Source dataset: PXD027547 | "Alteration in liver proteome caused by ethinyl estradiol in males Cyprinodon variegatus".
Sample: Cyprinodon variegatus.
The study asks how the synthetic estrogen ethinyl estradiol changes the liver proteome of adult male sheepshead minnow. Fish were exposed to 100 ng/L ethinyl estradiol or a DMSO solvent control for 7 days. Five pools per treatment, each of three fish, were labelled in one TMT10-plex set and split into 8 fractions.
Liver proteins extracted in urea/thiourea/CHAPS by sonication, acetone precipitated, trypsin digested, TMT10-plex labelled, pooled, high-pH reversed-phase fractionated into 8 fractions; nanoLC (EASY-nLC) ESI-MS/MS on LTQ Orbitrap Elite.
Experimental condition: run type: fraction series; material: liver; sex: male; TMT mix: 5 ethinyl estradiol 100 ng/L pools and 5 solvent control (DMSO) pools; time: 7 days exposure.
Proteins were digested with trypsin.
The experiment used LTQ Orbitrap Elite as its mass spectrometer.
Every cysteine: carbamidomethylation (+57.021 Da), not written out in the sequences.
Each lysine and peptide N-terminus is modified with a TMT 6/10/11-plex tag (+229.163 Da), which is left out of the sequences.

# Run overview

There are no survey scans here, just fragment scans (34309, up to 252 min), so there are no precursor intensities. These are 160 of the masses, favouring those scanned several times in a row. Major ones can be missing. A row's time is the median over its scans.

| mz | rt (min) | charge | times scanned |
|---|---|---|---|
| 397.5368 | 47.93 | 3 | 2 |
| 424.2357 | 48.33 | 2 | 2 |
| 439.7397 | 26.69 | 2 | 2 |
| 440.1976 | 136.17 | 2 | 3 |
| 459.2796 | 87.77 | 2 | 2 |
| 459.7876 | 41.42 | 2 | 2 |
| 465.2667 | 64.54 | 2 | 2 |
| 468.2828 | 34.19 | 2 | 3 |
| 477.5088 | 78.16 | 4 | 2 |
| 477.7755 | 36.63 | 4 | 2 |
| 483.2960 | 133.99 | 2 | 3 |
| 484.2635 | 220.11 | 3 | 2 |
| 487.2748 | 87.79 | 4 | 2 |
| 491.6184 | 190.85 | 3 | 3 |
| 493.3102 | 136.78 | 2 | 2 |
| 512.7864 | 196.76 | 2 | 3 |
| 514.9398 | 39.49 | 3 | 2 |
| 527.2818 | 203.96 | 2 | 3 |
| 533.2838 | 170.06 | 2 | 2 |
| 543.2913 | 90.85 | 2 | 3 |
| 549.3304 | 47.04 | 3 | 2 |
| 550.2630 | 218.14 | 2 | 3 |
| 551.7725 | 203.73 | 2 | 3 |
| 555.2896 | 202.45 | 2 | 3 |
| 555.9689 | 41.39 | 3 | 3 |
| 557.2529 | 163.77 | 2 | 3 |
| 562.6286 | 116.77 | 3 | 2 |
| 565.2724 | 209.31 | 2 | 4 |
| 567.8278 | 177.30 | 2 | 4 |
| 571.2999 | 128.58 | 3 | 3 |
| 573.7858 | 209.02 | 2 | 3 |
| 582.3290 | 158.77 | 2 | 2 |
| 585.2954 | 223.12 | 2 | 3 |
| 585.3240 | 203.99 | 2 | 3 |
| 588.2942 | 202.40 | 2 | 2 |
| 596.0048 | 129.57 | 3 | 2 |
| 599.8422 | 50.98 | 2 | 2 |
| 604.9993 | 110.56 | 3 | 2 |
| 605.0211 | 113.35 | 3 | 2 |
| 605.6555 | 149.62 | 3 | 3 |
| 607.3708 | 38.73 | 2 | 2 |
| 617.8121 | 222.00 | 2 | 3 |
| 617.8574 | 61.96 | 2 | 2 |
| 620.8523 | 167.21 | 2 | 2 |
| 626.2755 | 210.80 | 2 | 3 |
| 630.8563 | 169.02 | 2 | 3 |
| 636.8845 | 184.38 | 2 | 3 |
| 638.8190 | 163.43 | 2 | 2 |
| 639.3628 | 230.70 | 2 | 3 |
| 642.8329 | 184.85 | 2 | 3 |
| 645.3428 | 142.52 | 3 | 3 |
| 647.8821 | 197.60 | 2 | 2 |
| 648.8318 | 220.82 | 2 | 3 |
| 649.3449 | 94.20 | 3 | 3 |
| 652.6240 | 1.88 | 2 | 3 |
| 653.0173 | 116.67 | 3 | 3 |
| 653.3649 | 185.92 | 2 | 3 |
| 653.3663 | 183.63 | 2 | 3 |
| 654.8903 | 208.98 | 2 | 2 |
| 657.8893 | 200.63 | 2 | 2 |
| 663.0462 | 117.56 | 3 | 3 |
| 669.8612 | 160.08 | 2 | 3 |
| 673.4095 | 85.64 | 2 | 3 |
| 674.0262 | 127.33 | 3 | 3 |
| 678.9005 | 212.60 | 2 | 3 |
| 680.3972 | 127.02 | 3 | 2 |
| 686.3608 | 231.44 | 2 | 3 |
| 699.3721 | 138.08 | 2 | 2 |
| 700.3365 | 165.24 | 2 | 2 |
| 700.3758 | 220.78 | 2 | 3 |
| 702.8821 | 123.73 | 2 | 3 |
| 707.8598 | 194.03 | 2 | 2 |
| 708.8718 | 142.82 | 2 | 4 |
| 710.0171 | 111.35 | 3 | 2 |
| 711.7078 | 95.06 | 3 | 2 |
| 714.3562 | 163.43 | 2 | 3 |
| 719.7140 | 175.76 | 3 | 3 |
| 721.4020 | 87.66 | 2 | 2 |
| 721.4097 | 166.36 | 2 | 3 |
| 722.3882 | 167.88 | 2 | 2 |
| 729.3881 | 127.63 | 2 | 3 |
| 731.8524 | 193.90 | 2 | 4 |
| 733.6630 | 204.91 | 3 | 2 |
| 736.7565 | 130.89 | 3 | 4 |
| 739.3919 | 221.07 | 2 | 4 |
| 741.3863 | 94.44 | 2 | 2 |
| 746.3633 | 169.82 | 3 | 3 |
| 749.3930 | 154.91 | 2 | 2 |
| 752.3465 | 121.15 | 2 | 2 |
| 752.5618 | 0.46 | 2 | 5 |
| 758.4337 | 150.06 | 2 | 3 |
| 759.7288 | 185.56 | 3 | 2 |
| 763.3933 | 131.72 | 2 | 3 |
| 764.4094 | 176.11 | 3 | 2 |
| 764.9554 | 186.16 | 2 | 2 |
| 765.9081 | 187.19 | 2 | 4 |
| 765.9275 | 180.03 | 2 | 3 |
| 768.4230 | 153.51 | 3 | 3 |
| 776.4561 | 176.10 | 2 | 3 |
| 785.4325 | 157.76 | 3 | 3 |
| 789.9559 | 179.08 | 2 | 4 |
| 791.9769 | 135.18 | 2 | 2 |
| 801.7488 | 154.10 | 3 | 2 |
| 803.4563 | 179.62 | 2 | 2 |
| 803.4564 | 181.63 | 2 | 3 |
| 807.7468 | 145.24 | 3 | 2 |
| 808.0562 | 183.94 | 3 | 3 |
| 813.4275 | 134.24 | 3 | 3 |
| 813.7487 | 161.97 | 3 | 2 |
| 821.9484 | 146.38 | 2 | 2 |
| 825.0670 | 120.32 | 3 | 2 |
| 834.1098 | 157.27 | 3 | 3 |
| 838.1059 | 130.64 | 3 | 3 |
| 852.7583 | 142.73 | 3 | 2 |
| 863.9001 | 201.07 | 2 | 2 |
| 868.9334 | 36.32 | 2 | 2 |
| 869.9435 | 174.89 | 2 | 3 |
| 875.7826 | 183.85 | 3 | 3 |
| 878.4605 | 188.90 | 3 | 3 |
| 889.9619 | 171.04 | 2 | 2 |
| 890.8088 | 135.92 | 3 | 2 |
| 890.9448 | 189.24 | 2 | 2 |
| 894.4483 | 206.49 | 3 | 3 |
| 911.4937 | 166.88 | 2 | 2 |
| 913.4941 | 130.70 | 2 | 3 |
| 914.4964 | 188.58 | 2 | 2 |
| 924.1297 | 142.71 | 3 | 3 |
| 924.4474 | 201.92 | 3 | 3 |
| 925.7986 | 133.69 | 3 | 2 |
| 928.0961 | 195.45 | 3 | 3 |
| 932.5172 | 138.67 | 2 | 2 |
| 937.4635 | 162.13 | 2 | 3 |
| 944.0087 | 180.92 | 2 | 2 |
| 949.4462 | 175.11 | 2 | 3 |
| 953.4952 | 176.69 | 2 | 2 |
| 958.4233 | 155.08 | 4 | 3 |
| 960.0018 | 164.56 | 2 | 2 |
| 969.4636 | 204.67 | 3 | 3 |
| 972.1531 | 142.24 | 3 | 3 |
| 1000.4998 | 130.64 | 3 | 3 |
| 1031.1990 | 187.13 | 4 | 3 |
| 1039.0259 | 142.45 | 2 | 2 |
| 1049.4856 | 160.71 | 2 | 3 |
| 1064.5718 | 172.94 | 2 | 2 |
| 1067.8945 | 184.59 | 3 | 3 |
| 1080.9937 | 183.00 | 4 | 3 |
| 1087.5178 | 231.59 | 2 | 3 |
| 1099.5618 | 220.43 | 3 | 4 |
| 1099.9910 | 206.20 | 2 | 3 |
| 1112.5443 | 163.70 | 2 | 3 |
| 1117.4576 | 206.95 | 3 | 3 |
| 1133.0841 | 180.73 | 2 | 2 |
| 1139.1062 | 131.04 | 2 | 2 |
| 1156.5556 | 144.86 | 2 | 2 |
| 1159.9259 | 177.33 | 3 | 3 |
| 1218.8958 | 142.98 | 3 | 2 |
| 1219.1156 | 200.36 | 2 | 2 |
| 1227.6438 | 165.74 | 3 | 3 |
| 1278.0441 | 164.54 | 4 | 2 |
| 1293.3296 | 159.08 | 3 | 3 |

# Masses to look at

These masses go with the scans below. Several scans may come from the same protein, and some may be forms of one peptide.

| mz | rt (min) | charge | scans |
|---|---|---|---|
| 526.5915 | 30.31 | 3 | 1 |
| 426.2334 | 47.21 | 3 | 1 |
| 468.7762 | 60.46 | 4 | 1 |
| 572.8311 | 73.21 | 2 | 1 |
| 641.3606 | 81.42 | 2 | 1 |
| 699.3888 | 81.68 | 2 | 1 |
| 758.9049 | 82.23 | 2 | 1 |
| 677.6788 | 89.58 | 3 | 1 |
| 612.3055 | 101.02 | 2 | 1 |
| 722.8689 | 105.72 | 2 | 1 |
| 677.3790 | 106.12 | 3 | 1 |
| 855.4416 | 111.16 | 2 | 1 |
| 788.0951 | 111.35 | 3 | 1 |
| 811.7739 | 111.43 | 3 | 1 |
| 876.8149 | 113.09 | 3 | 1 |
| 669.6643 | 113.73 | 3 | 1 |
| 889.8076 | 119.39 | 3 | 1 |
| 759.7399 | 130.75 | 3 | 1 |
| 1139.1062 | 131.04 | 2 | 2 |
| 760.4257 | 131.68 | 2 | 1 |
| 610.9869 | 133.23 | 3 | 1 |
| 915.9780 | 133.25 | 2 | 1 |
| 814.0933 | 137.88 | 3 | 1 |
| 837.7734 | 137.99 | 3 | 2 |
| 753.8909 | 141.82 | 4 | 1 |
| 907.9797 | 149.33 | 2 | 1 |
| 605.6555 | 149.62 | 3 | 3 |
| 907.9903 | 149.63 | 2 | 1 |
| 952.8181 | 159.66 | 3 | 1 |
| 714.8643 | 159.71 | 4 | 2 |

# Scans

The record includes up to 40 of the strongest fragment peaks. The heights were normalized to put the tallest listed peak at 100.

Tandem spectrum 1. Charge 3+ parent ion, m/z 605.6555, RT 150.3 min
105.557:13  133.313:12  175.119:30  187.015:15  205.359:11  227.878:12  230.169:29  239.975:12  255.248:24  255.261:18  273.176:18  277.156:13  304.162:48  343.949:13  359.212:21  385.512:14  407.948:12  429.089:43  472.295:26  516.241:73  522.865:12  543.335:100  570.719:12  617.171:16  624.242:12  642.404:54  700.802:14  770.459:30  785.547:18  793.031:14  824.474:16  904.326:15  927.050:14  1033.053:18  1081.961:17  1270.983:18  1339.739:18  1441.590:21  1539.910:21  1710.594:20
Likeliest peptide: ELAVQLGMLDPDER, 99%
Source protein: Peroxiredoxin-6 (A0A3Q2E494)
Fragment annotation: y1 = 175.119, y2 = 304.162, y4 = 516.241, b1 = 359.212, b2 = 472.295, b3 = 543.335, b4 = 642.404, b5 = 770.459, tag ion = 230.169

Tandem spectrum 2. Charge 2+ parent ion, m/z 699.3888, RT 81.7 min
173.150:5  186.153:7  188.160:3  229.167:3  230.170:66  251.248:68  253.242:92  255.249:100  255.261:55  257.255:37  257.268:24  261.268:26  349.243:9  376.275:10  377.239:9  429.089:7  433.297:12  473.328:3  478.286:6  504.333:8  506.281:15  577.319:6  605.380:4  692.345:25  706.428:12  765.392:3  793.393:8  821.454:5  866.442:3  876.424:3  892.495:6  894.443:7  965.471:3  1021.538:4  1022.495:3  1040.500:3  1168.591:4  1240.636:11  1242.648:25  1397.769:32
Likeliest peptide: FEADTTAGK, 99%
Source protein: Peroxiredoxin-6 (A0A3Q2E494)
Fragment annotation: y1 = 376.275, y2 = 433.297, y3 = 504.333, y4 = 605.380, y5 = 706.428, y6 = 821.454, y7 = 892.495, y8 = 1021.538, b1 = 377.239, b2 = 506.281, b3 = 577.319, b4 = 692.345, b5 = 793.393, b6 = 894.443, b7 = 965.471, b8 = 1022.495, b6-H2O = 876.424, a1 = 349.243, a2 = 478.286, a5 = 765.392, a6 = 866.442, precursor = 1397.769, tag ion = 230.170

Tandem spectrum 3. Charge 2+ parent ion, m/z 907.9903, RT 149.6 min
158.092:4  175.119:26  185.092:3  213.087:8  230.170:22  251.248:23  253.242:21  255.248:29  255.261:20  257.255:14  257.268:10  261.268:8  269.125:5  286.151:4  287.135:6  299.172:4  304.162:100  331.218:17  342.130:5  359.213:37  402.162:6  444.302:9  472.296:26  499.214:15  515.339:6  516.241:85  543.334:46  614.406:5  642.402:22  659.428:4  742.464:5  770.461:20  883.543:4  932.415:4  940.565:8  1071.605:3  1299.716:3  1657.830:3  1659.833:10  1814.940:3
The same neutral mass as scan 1, at another charge. Recurring here: that scan's b1, b2, b3, b4, b5, y1, y2 and y4.
Likeliest peptide: ELAVQLGMLDPDER, 90%
Source protein: Peroxiredoxin-6 (A0A3Q2E494)
Fragment annotation: y1 = 175.119, y2 = 304.162, y4 = 516.241, y8 = 932.415, b1 = 359.213, b2 = 472.296, b3 = 543.334, b4 = 642.402, b5 = 770.461, b6 = 883.543, b7 = 940.565, b8 = 1071.605, b10 = 1299.716, y1-NH3 = 158.092, y2-H2O = 286.151, y2-NH3 = 287.135, y3-NH3 = 402.162, y4-NH3 = 499.214, a1 = 331.218, a2 = 444.302, a3 = 515.339, a4 = 614.406, a5 = 742.464, precursor = 1814.940, DP-CO internal = 185.092, DP internal = 213.087, AVQ internal = 299.172, PDE internal = 342.130, tag ion = 230.170

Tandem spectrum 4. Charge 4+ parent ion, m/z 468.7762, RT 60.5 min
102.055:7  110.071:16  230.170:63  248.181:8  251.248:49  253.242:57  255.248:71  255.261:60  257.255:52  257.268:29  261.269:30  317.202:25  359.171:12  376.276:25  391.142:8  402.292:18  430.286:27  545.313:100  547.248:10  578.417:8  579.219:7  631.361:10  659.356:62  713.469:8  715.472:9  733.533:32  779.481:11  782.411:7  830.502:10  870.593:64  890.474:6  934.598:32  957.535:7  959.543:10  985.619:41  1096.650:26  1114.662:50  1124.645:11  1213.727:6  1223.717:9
Likeliest peptide: SIDNVEDHKK, 99%
Source protein: Peroxiredoxin-6 (A0A3Q2E494)
Fragment annotation: y1 = 376.276, y2 = 733.533, y3 = 870.593, y4 = 985.619, y5 = 1114.662, y6 = 1213.727, b1 = 317.202, b2 = 430.286, b3 = 545.313, b4 = 659.356, y5-H2O = 1096.650, a2 = 402.292, a4 = 631.361, immonium E = 102.055, immonium H = 110.071, tag ion = 230.170

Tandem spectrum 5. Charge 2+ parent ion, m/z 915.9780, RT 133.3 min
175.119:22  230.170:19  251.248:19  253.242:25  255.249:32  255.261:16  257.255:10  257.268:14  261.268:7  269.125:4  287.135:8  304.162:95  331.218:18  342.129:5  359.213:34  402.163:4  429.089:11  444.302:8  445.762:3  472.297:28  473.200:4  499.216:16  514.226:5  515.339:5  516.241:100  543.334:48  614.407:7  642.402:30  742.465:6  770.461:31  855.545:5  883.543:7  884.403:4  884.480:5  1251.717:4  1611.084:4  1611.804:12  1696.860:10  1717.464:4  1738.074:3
Relative to scan 3, the neutral mass is about 15.98 Da heavier. Recurring here: that scan's b2, b3, b4, b5, b6, y1, y2 and y4.
Likeliest peptide: ELAVQLGM(+15.99)LDPDER, 99%
Source protein: Peroxiredoxin-6 (A0A3Q2E494)
Fragment annotation: y1 = 175.119, y2 = 304.162, y4 = 516.241, b1 = 359.213, b2 = 472.297, b3 = 543.334, b4 = 642.402, b5 = 770.461, b6 = 883.543, y2-NH3 = 287.135, y3-NH3 = 402.163, y4-NH3 = 499.216, b10-CH4SO = 1251.717, a1 = 331.218, a2 = 444.302, a3 = 515.339, a4 = 614.407, a5 = 742.465, a6 = 855.545, PDE internal = 342.129, tag ion = 230.170

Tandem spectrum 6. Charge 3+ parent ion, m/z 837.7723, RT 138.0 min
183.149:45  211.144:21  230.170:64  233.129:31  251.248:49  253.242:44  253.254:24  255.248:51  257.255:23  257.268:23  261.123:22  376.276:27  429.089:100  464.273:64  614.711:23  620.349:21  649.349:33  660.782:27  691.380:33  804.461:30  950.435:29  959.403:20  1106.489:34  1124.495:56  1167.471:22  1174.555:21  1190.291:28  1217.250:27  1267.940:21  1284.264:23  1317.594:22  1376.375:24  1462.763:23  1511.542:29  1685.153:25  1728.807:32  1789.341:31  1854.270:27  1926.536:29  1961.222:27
Likeliest peptide: AYANEGDSSLPYPIIADEK, 90%
Source protein: Peroxiredoxin-6 (A0A3Q2E494)
Fragment annotation: y1 = 376.276, y3 = 620.349, y4 = 691.380, y5 = 804.461, b2 = 464.273, b4 = 649.349, b7 = 950.435, b9 = 1124.495, b9-H2O = 1106.489, b11-NH3 = 1317.594, tag ion = 230.170

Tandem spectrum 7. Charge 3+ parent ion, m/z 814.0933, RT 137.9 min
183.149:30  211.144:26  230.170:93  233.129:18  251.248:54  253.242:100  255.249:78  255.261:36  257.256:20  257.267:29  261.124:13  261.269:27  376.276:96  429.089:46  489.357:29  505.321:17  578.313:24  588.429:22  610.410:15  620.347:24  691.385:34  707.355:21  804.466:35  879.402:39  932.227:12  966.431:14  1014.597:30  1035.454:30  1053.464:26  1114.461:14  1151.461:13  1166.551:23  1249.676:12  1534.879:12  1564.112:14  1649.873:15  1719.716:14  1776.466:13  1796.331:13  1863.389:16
Relative to scan 6, the neutral mass is about 71.04 Da lighter. Shared peaks include that scan's y1, y3, y4 and y5. Shifted by that mass: scan 6's b4 to 578.313 (b3 here), b7 to 879.402 (b6 here), b9 to 1053.464 (b8 here).
Likeliest peptide: YANEGDSSLPYPIIADEK, 99%
Source protein: Peroxiredoxin-6 (A0A3Q2E494)
Fragment annotation: y1 = 376.276, y2 = 505.321, y3 = 620.347, y4 = 691.385, y5 = 804.466, y7 = 1014.597, b3 = 578.313, b4 = 707.355, b6 = 879.402, b7 = 966.431, b8 = 1053.464, b9 = 1166.551, b8-H2O = 1035.454, tag ion = 230.170

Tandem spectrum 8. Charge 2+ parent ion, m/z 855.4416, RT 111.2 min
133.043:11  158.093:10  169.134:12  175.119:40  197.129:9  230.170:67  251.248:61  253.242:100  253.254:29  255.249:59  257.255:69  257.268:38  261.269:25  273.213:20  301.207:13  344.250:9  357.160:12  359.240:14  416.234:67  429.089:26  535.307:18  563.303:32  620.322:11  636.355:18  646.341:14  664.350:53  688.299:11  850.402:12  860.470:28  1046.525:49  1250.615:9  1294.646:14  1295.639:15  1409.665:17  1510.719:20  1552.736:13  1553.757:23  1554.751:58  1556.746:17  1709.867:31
Likeliest peptide: ADFTPVCTTELAR, 99%
Source protein: Peroxiredoxin-6 (A0A3Q2E494)
Fragment annotation: y1 = 175.119, y3 = 359.240, y7 = 850.402, y9 = 1046.525, y11 = 1294.646, y12 = 1409.665, b1 = 301.207, b2 = 416.234, b3 = 563.303, b4 = 664.350, b6 = 860.470, y1-NH3 = 158.093, b4-H2O = 646.341, a1 = 273.213, a3 = 535.307, a4 = 636.355, precursor = 1709.867, PVC internal = 357.160, PVCTTE internal = 688.299, immonium C(cam) = 133.043, tag ion = 230.170, y11 isotope = 1295.639

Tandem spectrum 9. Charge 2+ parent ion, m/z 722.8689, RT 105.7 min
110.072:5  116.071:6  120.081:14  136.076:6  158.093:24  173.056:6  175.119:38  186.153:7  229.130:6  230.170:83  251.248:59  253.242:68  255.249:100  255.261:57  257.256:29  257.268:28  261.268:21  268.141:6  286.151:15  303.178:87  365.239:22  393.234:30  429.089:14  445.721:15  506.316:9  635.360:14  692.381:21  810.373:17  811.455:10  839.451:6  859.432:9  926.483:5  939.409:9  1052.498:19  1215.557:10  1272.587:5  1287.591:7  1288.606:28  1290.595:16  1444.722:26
Likeliest peptide: YLEGFSTDGAR, 99%
Source protein: Pre-mRNA-processing factor 39 (A0A3Q2D3N2)
Fragment annotation: y1 = 175.119, y3 = 303.178, y8 = 810.373, y9 = 939.409, y10 = 1052.498, b1 = 393.234, b2 = 506.316, b3 = 635.360, b4 = 692.381, b5 = 839.451, b6 = 926.483, y1-NH3 = 158.093, y2-NH3 = 229.130, y3-NH3 = 286.151, a1 = 365.239, a5 = 811.455, precursor = 1444.722, immonium F = 120.081, immonium Y = 136.076, tag ion = 230.170

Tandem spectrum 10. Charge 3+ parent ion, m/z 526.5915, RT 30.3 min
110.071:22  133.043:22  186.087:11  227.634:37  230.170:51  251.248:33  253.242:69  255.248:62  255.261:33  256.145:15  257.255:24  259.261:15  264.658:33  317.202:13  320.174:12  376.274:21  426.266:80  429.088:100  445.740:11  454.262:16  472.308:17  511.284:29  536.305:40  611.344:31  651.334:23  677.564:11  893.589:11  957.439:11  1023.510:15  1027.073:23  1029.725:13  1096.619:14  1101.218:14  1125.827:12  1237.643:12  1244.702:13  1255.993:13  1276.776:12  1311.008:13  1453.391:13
Likeliest peptide: SHGQCQDCK, 99%
Source protein: Ubiquitin carboxyl-terminal hydrolase (A0A3Q2E6R6)
Fragment annotation: y1 = 376.274, y2 = 536.305, y3 = 651.334, b1 = 317.202, b2 = 454.262, b2(2+) = 227.634, b3 = 511.284, b3(2+) = 256.145, b4(2+) = 320.174, a2 = 426.266, immonium H = 110.071, immonium C(cam) = 133.043, tag ion = 230.170

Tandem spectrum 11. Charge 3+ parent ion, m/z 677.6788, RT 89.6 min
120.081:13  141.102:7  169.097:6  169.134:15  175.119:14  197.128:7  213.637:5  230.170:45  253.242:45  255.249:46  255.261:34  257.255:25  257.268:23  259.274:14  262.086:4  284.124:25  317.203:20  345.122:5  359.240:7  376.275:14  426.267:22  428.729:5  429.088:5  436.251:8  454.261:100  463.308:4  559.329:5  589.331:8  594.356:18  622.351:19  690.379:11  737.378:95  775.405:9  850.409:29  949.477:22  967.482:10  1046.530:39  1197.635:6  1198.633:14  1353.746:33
Relative to scan 8, this peptide measures about 321.15 Da heavier. The peaks in common include that scan's y1, y3, y7 and y9. Shifted by that mass: scan 8's b1 to 622.351 (b4 here), b2 to 737.378 (b5 here).
Likeliest peptide: SHPADFTPVCTTELAR, 99%
Source protein: Peroxiredoxin-6 (A0A3Q2E494)
Fragment annotation: y1 = 175.119, y3 = 359.240, y5 = 589.331, y6 = 690.379, y7 = 850.409, y8 = 949.477, y9 = 1046.530, b1 = 317.203, b2 = 454.261, b4 = 622.351, b5 = 737.378, b2-H2O = 436.251, b7-H2O = 967.482, a2 = 426.267, a4 = 594.356, PA-CO internal = 141.102, PA internal = 169.097, PV-CO internal = 169.134, PV internal = 197.128, CT internal = 262.086, PAD internal = 284.124, immonium F = 120.081, tag ion = 230.170

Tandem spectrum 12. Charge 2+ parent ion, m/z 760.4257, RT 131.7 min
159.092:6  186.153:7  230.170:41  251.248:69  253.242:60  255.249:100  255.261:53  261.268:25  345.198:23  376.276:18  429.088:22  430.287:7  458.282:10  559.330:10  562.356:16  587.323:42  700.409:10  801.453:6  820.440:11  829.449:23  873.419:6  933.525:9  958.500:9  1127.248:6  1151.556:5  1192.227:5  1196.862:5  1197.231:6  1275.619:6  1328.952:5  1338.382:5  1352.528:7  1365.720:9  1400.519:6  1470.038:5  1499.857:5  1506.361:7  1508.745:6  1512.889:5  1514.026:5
Likeliest peptide: DLEIEEWK, 99%
Source protein: mitogen-activated protein kinase (A0A3Q2DWT8)
Fragment annotation: y1 = 376.276, y2 = 562.356, y4 = 820.440, y5 = 933.525, b1 = 345.198, b2 = 458.282, b3 = 587.323, b4 = 700.409, b5 = 829.449, b6 = 958.500, a2 = 430.287, a3 = 559.330, a5 = 801.453, immonium W = 159.092, tag ion = 230.170

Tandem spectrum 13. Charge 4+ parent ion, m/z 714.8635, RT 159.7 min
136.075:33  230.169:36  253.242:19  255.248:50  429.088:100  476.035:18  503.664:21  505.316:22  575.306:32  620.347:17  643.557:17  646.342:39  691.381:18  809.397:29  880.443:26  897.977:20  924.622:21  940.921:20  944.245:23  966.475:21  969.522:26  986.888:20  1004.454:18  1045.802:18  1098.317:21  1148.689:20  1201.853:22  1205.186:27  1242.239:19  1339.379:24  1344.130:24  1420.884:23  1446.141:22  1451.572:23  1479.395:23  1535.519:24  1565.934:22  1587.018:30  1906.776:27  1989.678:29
Against scan 6, this peptide measures about 345.13 Da heavier. The peaks in common include scan 6's y3 and y4. Moved by the same mass: scan 6's b2 to 809.397 (b5 here).
Likeliest peptide: DVMAYANEGDSSLPYPIIADEK, 90%
Source protein: Peroxiredoxin-6 (A0A3Q2E494)
Fragment annotation: y2 = 505.316, y3 = 620.347, y4 = 691.381, b3 = 575.306, b4 = 646.342, b5 = 809.397, b6 = 880.443, immonium Y = 136.075, tag ion = 230.169

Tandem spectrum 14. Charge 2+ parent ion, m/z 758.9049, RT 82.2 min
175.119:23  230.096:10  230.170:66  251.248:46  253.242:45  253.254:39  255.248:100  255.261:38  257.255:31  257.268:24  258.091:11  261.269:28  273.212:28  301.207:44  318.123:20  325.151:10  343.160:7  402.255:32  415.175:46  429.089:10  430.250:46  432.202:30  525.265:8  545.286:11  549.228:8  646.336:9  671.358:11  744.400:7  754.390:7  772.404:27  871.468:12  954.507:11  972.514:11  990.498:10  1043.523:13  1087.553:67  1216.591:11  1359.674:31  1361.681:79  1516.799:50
Likeliest peptide: AEPGSTVTLPCR, 90%
Fragment annotation: y1 = 175.119, y3 = 432.202, y4 = 545.286, y5 = 646.336, y9 = 990.498, y10 = 1087.553, y11 = 1216.591, b1 = 301.207, b2 = 430.250, b5 = 671.358, b6 = 772.404, b7 = 871.468, b8 = 972.514, y2-NH3 = 318.123, y3-NH3 = 415.175, b6-H2O = 754.390, b8-H2O = 954.507, a1 = 273.212, a2 = 402.255, precursor = 1516.799, PC-CO internal = 230.096, PC internal = 258.091, PGST internal = 343.160, tag ion = 230.170

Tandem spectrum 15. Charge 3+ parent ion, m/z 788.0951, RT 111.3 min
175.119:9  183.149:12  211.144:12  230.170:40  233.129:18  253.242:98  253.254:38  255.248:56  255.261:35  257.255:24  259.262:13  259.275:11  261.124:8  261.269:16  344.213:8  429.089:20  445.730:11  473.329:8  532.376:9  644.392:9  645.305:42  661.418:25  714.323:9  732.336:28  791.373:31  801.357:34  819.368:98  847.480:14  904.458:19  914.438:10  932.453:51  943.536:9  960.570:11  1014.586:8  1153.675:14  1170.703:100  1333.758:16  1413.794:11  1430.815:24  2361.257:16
Likeliest peptide: NEGDSSLPYPIIADEKR, 99%
Source protein: Peroxiredoxin-6 (A0A3Q2E494)
Fragment annotation: y1 = 175.119, y2 = 532.376, y3 = 661.418, y5 = 847.480, y6 = 960.570, y8 = 1170.703, y9 = 1333.758, y10 = 1430.815, b1 = 344.213, b4 = 645.305, b5 = 732.336, b6 = 819.368, b7 = 932.453, y3-NH3 = 644.392, y6-NH3 = 943.536, y8-NH3 = 1153.675, y10-NH3 = 1413.794, b5-H2O = 714.323, b6-H2O = 801.357, b7-H2O = 914.438, a6 = 791.373, a7 = 904.458, LP-CO internal = 183.149, LP internal = 211.144, PY-CO internal = 233.129, PY internal = 261.124, tag ion = 230.170

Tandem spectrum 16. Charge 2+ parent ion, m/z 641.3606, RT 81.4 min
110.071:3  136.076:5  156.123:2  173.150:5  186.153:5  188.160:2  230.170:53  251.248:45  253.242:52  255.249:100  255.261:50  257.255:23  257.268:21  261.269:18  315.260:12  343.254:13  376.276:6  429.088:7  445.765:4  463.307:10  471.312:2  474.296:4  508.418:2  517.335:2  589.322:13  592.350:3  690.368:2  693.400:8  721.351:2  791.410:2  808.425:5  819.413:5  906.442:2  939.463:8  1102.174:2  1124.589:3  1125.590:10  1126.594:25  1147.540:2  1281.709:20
Likeliest peptide: IMDTESK, 99%
Source protein: Acetoacetyl-CoA synthetase (A0A3Q2CVV0)
Fragment annotation: y1 = 376.276, y2 = 463.307, y3 = 592.350, y4 = 693.400, y5 = 808.425, y6 = 939.463, b1 = 343.254, b2 = 474.296, b3 = 589.322, b4 = 690.368, b5 = 819.413, b6 = 906.442, a1 = 315.260, precursor = 1281.709, tag ion = 230.170

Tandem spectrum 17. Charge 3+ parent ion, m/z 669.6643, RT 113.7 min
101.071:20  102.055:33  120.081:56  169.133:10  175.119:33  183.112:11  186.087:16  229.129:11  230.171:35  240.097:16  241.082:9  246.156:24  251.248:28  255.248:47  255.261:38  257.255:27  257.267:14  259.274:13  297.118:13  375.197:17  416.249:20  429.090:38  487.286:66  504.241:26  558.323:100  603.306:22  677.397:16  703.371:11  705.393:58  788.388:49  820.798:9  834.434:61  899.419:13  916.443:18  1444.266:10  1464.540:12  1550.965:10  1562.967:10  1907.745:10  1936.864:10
Likeliest peptide: WAAFEEQQGQVEEAR, 99%
Source protein: Pre-mRNA-processing factor 39 (A0A3Q2D3N2)
Fragment annotation: y1 = 175.119, y2 = 246.156, y3 = 375.197, y4 = 504.241, y5 = 603.306, y7 = 788.388, y8 = 916.443, b1 = 416.249, b2 = 487.286, b3 = 558.323, b4 = 705.393, b5 = 834.434, y2-NH3 = 229.129, y8-NH3 = 899.419, a4 = 677.397, QG internal = 186.087, immonium Q = 101.071, immonium E = 102.055, immonium F = 120.081, tag ion = 230.171

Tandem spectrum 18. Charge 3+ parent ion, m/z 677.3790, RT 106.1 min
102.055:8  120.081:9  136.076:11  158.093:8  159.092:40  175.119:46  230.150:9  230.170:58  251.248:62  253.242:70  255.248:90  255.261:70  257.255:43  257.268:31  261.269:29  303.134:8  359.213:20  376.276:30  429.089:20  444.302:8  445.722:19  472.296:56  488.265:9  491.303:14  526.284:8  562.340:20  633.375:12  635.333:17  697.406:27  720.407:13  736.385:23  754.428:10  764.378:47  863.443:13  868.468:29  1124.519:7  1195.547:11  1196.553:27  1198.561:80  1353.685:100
Likeliest peptide: EIPQGNVTEISAADK, 99%
Source protein: Xaa-Pro aminopeptidase 1 (A0A3Q2EIP7)
Fragment annotation: y1 = 376.276, y2 = 491.303, y3 = 562.340, y4 = 633.375, y5 = 720.407, b1 = 359.213, b2 = 472.296, b4 = 697.406, b5 = 754.428, b6 = 868.468, a2 = 444.302, immonium E = 102.055, tag ion = 230.170

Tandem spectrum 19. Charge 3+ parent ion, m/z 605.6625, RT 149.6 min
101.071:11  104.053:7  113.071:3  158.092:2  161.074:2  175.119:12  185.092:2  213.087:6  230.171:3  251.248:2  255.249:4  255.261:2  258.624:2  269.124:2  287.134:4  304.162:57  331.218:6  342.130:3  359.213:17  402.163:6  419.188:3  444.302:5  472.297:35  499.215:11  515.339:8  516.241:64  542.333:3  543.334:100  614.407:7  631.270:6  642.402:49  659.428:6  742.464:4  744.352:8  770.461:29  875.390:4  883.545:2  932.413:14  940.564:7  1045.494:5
Same neutral mass as scan 3, in a different charge state and at about the same time. The peaks in common include scan 3's b4, b5, b6, b7, y1, y2, y4 and y8.
Likeliest peptide: ELAVQLGMLDPDER, 90%
Source protein: Peroxiredoxin-6 (A0A3Q2E494)
Fragment annotation: y1 = 175.119, y2 = 304.162, y3 = 419.188, y4 = 516.241, y4(2+) = 258.624, y5 = 631.270, y6 = 744.352, y7 = 875.390, y8 = 932.413, y9 = 1045.494, b1 = 359.213, b2 = 472.297, b3 = 543.334, b4 = 642.402, b5 = 770.461, b6 = 883.545, b7 = 940.564, y1-NH3 = 158.092, y2-NH3 = 287.134, y3-NH3 = 402.163, y4-NH3 = 499.215, a1 = 331.218, a2 = 444.302, a3 = 515.339, a4 = 614.407, a5 = 742.464, DP-CO internal = 185.092, DP internal = 213.087, PDE internal = 342.130, immonium Q = 101.071, immonium M = 104.053, tag ion = 230.171

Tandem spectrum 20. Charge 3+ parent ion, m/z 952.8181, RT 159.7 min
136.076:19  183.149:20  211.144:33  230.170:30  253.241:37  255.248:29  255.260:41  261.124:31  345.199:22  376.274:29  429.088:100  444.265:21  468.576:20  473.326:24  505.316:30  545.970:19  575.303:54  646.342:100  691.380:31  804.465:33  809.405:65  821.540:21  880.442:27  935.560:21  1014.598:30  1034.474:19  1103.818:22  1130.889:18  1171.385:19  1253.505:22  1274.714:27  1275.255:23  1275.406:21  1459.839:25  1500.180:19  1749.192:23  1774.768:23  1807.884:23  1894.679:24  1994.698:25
Same neutral mass as scan 13, in a different charge state and at about the same time. Shared peaks include scan 13's b3, b4, b5, b6, y2 and y4.
Likeliest peptide: DVMAYANEGDSSLPYPIIADEK, 99%
Source protein: Peroxiredoxin-6 (A0A3Q2E494)
Fragment annotation: y1 = 376.274, y2 = 505.316, y4 = 691.380, y5 = 804.465, y7 = 1014.598, y9 = 1274.714, b1 = 345.199, b2 = 444.265, b3 = 575.303, b4 = 646.342, b5 = 809.405, b6 = 880.442, immonium Y = 136.076, tag ion = 230.170

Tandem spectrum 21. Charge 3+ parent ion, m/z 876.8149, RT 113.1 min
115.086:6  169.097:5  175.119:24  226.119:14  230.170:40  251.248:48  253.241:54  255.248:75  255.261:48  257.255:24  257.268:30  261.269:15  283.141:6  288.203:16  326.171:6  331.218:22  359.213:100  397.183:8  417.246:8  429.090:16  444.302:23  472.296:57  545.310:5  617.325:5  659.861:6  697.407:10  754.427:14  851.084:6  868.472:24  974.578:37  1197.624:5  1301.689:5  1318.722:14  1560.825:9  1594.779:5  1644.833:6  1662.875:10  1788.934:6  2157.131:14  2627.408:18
Against scan 18, the neutral mass is about 598.31 Da heavier. The peaks in common include that scan's b1, b2, b4, b5 and b6. Moved by the same mass: that scan's y1 to 974.578 (y6 here), y5 to 1318.722 (y10 here).
Likeliest peptide: EIPQGNVTEISAADKAEELR, 99%
Source protein: Xaa-Pro aminopeptidase 1 (A0A3Q2EIP7)
Fragment annotation: y1 = 175.119, y2 = 288.203, y3 = 417.246, y5 = 617.325, y6 = 974.578, y7(2+) = 545.310, y10 = 1318.722, y10(2+) = 659.861, y18 = 2157.131, b1 = 359.213, b2 = 472.296, b4 = 697.407, b5 = 754.427, b6 = 868.472, b9 = 1197.624, y10-NH3 = 1301.689, a1 = 331.218, a2 = 444.302, PQ internal = 226.119, PQG internal = 283.141, PQGN internal = 397.183, tag ion = 230.170

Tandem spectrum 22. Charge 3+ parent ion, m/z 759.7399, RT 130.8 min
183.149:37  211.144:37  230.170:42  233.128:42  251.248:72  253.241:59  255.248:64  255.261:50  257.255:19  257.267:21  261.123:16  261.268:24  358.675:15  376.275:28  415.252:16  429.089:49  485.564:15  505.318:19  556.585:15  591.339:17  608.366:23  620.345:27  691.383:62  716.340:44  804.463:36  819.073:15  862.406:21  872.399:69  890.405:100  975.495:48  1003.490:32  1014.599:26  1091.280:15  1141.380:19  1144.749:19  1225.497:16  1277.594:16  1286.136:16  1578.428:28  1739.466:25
Relative to scan 7, the neutral mass is about 163.06 Da lighter. Shared peaks include that scan's y1, y2, y3, y4, y5 and y7. Moved by the same mass: scan 7's b3 to 415.252 (b2 here), b6 to 716.340 (b5 here), b8 to 890.405 (b7 here), b9 to 1003.490 (b8 here).
Likeliest peptide: ANEGDSSLPYPIIADEK, 99%
Source protein: Peroxiredoxin-6 (A0A3Q2E494)
Fragment annotation: y1 = 376.275, y2 = 505.318, y3 = 620.345, y4 = 691.383, y5 = 804.463, y7 = 1014.599, b2 = 415.252, b5 = 716.340, b7 = 890.405, b8 = 1003.490, b7-H2O = 872.399, a7 = 862.406, a8 = 975.495, tag ion = 230.170

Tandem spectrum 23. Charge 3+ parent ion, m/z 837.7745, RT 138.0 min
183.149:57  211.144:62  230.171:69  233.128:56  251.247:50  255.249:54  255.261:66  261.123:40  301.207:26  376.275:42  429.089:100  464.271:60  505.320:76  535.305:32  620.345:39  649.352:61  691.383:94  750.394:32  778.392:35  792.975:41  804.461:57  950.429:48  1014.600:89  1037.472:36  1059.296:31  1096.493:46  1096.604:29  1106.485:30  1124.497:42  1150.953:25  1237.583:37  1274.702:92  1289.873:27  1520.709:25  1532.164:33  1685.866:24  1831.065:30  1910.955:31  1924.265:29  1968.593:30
Same precursor as scan 6 and at about the same time. Recurring here: that scan's b2, b4, b7, b9, y1, y3, y4 and y5.
Likeliest peptide: AYANEGDSSLPYPIIADEK, 99%
Source protein: Peroxiredoxin-6 (A0A3Q2E494)
Fragment annotation: y1 = 376.275, y2 = 505.320, y3 = 620.345, y4 = 691.383, y5 = 804.461, y7 = 1014.600, y9 = 1274.702, b1 = 301.207, b2 = 464.271, b3 = 535.305, b4 = 649.352, b5 = 778.392, b7 = 950.429, b8 = 1037.472, b9 = 1124.497, b10 = 1237.583, b9-H2O = 1106.485, a5 = 750.394, LP-CO internal = 183.149, LP internal = 211.144, PY-CO internal = 233.128, PY internal = 261.123, tag ion = 230.171

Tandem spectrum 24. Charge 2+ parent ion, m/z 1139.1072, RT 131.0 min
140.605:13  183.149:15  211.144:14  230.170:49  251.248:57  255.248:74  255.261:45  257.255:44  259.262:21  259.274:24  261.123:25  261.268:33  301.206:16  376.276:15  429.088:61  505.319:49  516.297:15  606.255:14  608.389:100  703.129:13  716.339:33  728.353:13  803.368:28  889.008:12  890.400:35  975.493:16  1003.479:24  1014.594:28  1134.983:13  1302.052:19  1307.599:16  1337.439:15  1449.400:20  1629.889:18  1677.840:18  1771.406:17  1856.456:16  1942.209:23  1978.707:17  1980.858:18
The same neutral mass as scan 22, in a different charge state and at about the same time. The peaks in common include scan 22's b5, b7, b8, y1, y2 and y7.
Likeliest peptide: ANEGDSSLPYPIIADEK, 99%
Source protein: Peroxiredoxin-6 (A0A3Q2E494)
Fragment annotation: y1 = 376.276, y2 = 505.319, y7 = 1014.594, b1 = 301.206, b5 = 716.339, b6 = 803.368, b7 = 890.400, b8 = 1003.479, a3 = 516.297, a8 = 975.493, tag ion = 230.170

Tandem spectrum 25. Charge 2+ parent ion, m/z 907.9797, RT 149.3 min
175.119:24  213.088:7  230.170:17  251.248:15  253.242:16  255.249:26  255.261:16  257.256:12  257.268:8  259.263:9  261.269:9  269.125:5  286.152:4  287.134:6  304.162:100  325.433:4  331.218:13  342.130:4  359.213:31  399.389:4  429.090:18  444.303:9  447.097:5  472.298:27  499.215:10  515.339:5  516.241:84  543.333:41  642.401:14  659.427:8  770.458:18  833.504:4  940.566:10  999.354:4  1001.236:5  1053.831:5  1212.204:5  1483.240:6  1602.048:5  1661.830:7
The same neutral mass as scan 1, at another charge. Shared peaks include that scan's b1, b2, b3, b4, b5, y1, y2 and y4.
Likeliest peptide: ELAVQLGMLDPDER, 99%
Source protein: Peroxiredoxin-6 (A0A3Q2E494)
Fragment annotation: y1 = 175.119, y2 = 304.162, y4 = 516.241, b1 = 359.213, b2 = 472.298, b3 = 543.333, b4 = 642.401, b5 = 770.458, b7 = 940.566, y2-H2O = 286.152, y2-NH3 = 287.134, y4-NH3 = 499.215, a1 = 331.218, a2 = 444.303, a3 = 515.339, DP internal = 213.088, PDE internal = 342.130, tag ion = 230.170

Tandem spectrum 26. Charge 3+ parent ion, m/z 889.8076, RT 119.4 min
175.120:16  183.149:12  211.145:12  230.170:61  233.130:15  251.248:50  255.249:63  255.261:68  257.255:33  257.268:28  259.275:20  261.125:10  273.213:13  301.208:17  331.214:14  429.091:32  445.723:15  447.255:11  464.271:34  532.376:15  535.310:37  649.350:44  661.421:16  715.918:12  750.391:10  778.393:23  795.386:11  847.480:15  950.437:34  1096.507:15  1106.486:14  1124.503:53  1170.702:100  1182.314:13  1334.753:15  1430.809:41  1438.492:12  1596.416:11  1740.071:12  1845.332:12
Compared with scan 23, the neutral mass is about 156.10 Da heavier. Recurring here: scan 23's b1, b2, b3, b4, b5, b7 and b9. Shifted by that mass: that scan's y1 to 532.376 (y2 here), y2 to 661.421 (y3 here), y4 to 847.480 (y5 here), y7 to 1170.702 (y8 here), y9 to 1430.809 (y10 here).
Likeliest peptide: AYANEGDSSLPYPIIADEKR, 99%
Source protein: Peroxiredoxin-6 (A0A3Q2E494)
Fragment annotation: y1 = 175.120, y2 = 532.376, y3 = 661.421, y3(2+) = 331.214, y5 = 847.480, y8 = 1170.702, y10 = 1430.809, y10(2+) = 715.918, b1 = 301.208, b2 = 464.271, b3 = 535.310, b4 = 649.350, b5 = 778.393, b7 = 950.437, b9 = 1124.503, b9-H2O = 1106.486, a1 = 273.213, a9 = 1096.507, LP-CO internal = 183.149, LP internal = 211.145, PY-CO internal = 233.130, PY internal = 261.125, tag ion = 230.170

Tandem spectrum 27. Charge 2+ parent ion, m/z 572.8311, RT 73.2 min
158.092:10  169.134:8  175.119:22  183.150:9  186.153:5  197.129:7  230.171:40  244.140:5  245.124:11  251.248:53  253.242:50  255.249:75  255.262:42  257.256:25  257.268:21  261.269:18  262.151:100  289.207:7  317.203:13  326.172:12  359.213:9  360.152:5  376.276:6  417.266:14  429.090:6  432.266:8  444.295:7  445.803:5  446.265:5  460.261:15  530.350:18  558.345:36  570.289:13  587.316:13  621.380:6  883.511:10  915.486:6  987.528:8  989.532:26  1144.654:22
Likeliest peptide: SQLPLDSR, 99%
Source protein: Pre-mRNA-processing factor 39 (A0A3Q2D3N2)
Fragment annotation: y1 = 175.119, y2 = 262.151, y5 = 587.316, b1 = 317.203, b3 = 558.345, b6 = 883.511, y1-NH3 = 158.092, y2-H2O = 244.140, y2-NH3 = 245.124, y3-NH3 = 360.152, y5-NH3 = 570.289, a1 = 289.207, a2 = 417.266, a3 = 530.350, precursor = 1144.654, PLD internal = 326.172, tag ion = 230.171

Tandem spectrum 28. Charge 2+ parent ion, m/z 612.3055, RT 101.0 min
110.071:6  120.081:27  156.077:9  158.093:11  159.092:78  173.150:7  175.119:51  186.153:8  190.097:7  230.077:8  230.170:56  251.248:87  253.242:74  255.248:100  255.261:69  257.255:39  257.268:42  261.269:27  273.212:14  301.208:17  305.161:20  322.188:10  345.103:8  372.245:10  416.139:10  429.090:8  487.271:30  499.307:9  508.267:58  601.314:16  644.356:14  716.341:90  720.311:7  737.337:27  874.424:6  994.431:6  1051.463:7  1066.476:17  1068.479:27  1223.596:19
Likeliest peptide: AADNDWFR, 99%
Source protein: Ubiquitin-fold modifier-conjugating enzyme 1 (A0A3Q2EIE1)
Fragment annotation: y1 = 175.119, y2 = 322.188, y3 = 508.267, y5 = 737.337, b1 = 301.208, b2 = 372.245, b3 = 487.271, b4 = 601.314, b5 = 716.341, y1-NH3 = 158.093, y2-NH3 = 305.161, y5-NH3 = 720.311, a1 = 273.212, precursor = 1223.596, DN internal = 230.077, DND internal = 345.103, ADND internal = 416.139, immonium F = 120.081, immonium W = 159.092, tag ion = 230.170

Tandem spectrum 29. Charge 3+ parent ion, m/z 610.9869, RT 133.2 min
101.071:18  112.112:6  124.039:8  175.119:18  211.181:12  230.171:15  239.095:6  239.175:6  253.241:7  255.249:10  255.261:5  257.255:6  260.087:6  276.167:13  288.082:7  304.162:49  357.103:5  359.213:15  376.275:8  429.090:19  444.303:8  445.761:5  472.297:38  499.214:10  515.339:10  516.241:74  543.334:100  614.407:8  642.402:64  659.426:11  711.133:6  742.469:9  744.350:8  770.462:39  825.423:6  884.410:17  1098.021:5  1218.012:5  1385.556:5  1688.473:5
The same neutral mass as scan 5, at another charge and at about the same time. Shared peaks include scan 5's b1, b2, b3, b4, b5, y1, y2 and y4.
Likeliest peptide: ELAVQLGM(+15.99)LDPDER, 99%
Source protein: Peroxiredoxin-6 (A0A3Q2E494)
Fragment annotation: y1 = 175.119, y2 = 304.162, y4 = 516.241, y6 = 744.350, b1 = 359.213, b2 = 472.297, b3 = 543.334, b4 = 642.402, b5 = 770.462, y4-NH3 = 499.214, y8-CH4SO = 884.410, a2 = 444.303, a3 = 515.339, a4 = 614.407, a5 = 742.469, immonium Q = 101.071, tag ion = 230.171

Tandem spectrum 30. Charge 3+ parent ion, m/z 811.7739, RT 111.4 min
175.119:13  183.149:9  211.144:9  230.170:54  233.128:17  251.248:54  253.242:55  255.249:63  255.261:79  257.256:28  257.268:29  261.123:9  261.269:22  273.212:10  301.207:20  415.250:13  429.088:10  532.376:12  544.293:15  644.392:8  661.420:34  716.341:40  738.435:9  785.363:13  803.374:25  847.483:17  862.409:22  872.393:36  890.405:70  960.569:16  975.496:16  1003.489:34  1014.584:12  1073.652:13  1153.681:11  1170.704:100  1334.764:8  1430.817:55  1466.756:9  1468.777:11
Relative to scan 15, the neutral mass is about 71.04 Da heavier. Recurring here: that scan's y1, y2, y3, y5, y6, y8 and y10. Shifted by that mass: that scan's b1 to 415.250 (b2 here), b4 to 716.341 (b5 here), b5 to 803.374 (b6 here), b6 to 890.405 (b7 here), b7 to 1003.489 (b8 here).
Likeliest peptide: ANEGDSSLPYPIIADEKR, 99%
Source protein: Peroxiredoxin-6 (A0A3Q2E494)
Fragment annotation: y1 = 175.119, y2 = 532.376, y3 = 661.420, y5 = 847.483, y6 = 960.569, y7 = 1073.652, y8 = 1170.704, y10 = 1430.817, b1 = 301.207, b2 = 415.250, b3 = 544.293, b5 = 716.341, b6 = 803.374, b7 = 890.405, b8 = 1003.489, y3-NH3 = 644.392, y8-NH3 = 1153.681, b6-H2O = 785.363, b7-H2O = 872.393, a1 = 273.212, a7 = 862.409, a8 = 975.496, LP-CO internal = 183.149, LP internal = 211.144, PY-CO internal = 233.128, PY internal = 261.123, tag ion = 230.170

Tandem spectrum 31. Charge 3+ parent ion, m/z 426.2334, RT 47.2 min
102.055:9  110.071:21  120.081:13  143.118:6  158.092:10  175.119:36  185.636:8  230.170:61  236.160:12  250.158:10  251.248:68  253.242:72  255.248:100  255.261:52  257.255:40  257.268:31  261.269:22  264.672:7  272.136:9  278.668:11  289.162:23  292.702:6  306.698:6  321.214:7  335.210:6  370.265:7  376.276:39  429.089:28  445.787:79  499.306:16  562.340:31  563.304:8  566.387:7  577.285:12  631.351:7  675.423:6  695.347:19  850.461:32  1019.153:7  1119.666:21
Likeliest peptide: not identified

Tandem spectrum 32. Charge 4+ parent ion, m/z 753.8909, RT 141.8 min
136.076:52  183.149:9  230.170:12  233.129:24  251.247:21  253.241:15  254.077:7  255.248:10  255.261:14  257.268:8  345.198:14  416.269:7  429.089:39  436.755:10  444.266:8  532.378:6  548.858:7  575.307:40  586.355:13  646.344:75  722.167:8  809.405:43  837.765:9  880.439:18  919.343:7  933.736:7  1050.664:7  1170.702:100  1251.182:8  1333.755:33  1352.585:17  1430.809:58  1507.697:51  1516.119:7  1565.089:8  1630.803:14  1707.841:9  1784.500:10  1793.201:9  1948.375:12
Compared with scan 20, this peptide measures about 156.10 Da heavier. Shared peaks include that scan's b1, b2, b3, b4, b5 and b6. Shifted by that mass: that scan's y1 to 532.378 (y2 here), y7 to 1170.702 (y8 here), y9 to 1430.809 (y10 here).
Likeliest peptide: DVMAYANEGDSSLPYPIIADEKR, 90%
Source protein: Peroxiredoxin-6 (A0A3Q2E494)
Fragment annotation: y2 = 532.378, y8 = 1170.702, y9 = 1333.755, y10 = 1430.809, b1 = 345.198, b2 = 444.266, b3 = 575.307, b4 = 646.344, b5 = 809.405, b6 = 880.439, a2 = 416.269, immonium Y = 136.076, tag ion = 230.170

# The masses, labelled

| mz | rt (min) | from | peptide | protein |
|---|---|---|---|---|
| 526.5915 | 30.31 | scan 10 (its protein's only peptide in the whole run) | SHGQCQDCK | Ubiquitin carboxyl-terminal hydrolase (A0A3Q2E6R6) (rests on one peptide) |
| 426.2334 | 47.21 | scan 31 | not assigned | - |
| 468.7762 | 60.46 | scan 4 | SIDNVEDHKK | Peroxiredoxin-6 (A0A3Q2E494) |
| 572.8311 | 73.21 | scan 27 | SQLPLDSR | Pre-mRNA-processing factor 39 (A0A3Q2D3N2) |
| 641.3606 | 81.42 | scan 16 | IMDTESK | Acetoacetyl-CoA synthetase (A0A3Q2CVV0) |
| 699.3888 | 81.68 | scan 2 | FEADTTAGK | Peroxiredoxin-6 (A0A3Q2E494) |
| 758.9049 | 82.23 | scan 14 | AEPGSTVTLPCR | - |
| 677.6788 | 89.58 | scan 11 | SHPADFTPVCTTELAR | Peroxiredoxin-6 (A0A3Q2E494) |
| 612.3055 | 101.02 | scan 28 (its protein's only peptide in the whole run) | AADNDWFR | Ubiquitin-fold modifier-conjugating enzyme 1 (A0A3Q2EIE1) (rests on one peptide) |
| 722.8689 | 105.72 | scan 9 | YLEGFSTDGAR | Pre-mRNA-processing factor 39 (A0A3Q2D3N2) |
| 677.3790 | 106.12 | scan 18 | EIPQGNVTEISAADK | Xaa-Pro aminopeptidase 1 (A0A3Q2EIP7) |
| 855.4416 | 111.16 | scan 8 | ADFTPVCTTELAR | Peroxiredoxin-6 (A0A3Q2E494) |
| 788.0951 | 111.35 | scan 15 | NEGDSSLPYPIIADEKR | Peroxiredoxin-6 (A0A3Q2E494) |
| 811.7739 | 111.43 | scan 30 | ANEGDSSLPYPIIADEKR | Peroxiredoxin-6 (A0A3Q2E494) |
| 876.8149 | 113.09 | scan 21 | EIPQGNVTEISAADKAEELR | Xaa-Pro aminopeptidase 1 (A0A3Q2EIP7) |
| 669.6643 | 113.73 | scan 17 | WAAFEEQQGQVEEAR | Pre-mRNA-processing factor 39 (A0A3Q2D3N2) |
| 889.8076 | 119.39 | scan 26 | AYANEGDSSLPYPIIADEKR | Peroxiredoxin-6 (A0A3Q2E494) |
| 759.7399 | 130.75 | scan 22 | ANEGDSSLPYPIIADEK | Peroxiredoxin-6 (A0A3Q2E494) |
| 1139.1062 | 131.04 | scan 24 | ANEGDSSLPYPIIADEK | Peroxiredoxin-6 (A0A3Q2E494) |
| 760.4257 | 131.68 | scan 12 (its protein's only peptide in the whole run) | DLEIEEWK | mitogen-activated protein kinase (A0A3Q2DWT8) (rests on one peptide) |
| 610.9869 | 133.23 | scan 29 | ELAVQLGM(+15.99)LDPDER | Peroxiredoxin-6 (A0A3Q2E494) |
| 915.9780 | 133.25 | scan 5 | ELAVQLGM(+15.99)LDPDER | Peroxiredoxin-6 (A0A3Q2E494) |
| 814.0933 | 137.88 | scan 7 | YANEGDSSLPYPIIADEK | Peroxiredoxin-6 (A0A3Q2E494) |
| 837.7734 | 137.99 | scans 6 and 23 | AYANEGDSSLPYPIIADEK | Peroxiredoxin-6 (A0A3Q2E494) |
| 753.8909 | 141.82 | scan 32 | DVMAYANEGDSSLPYPIIADEKR | Peroxiredoxin-6 (A0A3Q2E494) |
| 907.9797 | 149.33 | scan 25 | ELAVQLGMLDPDER | Peroxiredoxin-6 (A0A3Q2E494) |
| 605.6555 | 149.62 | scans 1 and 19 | ELAVQLGMLDPDER | Peroxiredoxin-6 (A0A3Q2E494) |
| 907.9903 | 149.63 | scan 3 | ELAVQLGMLDPDER | Peroxiredoxin-6 (A0A3Q2E494) |
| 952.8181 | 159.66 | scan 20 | DVMAYANEGDSSLPYPIIADEK | Peroxiredoxin-6 (A0A3Q2E494) |
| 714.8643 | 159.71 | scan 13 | DVMAYANEGDSSLPYPIIADEK | Peroxiredoxin-6 (A0A3Q2E494) |

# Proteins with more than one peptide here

- Scans 1, 2, 3, 4, 5, 6, 7, 8, 11, 13, 15, 19, 20, 22, 23, 24, 25, 26, 29, 30 and 32: 13 peptides of Peroxiredoxin-6 (A0A3Q2E494). These scans cover residues 13-21, 37-52, 71-80 and 84-120 of its 221 residues.
- Scans 9, 17 and 27: 3 peptides of Pre-mRNA-processing factor 39 (A0A3Q2D3N2). These scans cover residues 478-488, 509-523 and 641-648 of its 763 residues.
- Scans 18 and 21: 2 peptides of Xaa-Pro aminopeptidase 1 (A0A3Q2EIP7). These scans cover residues 360-379 of its 629 residues.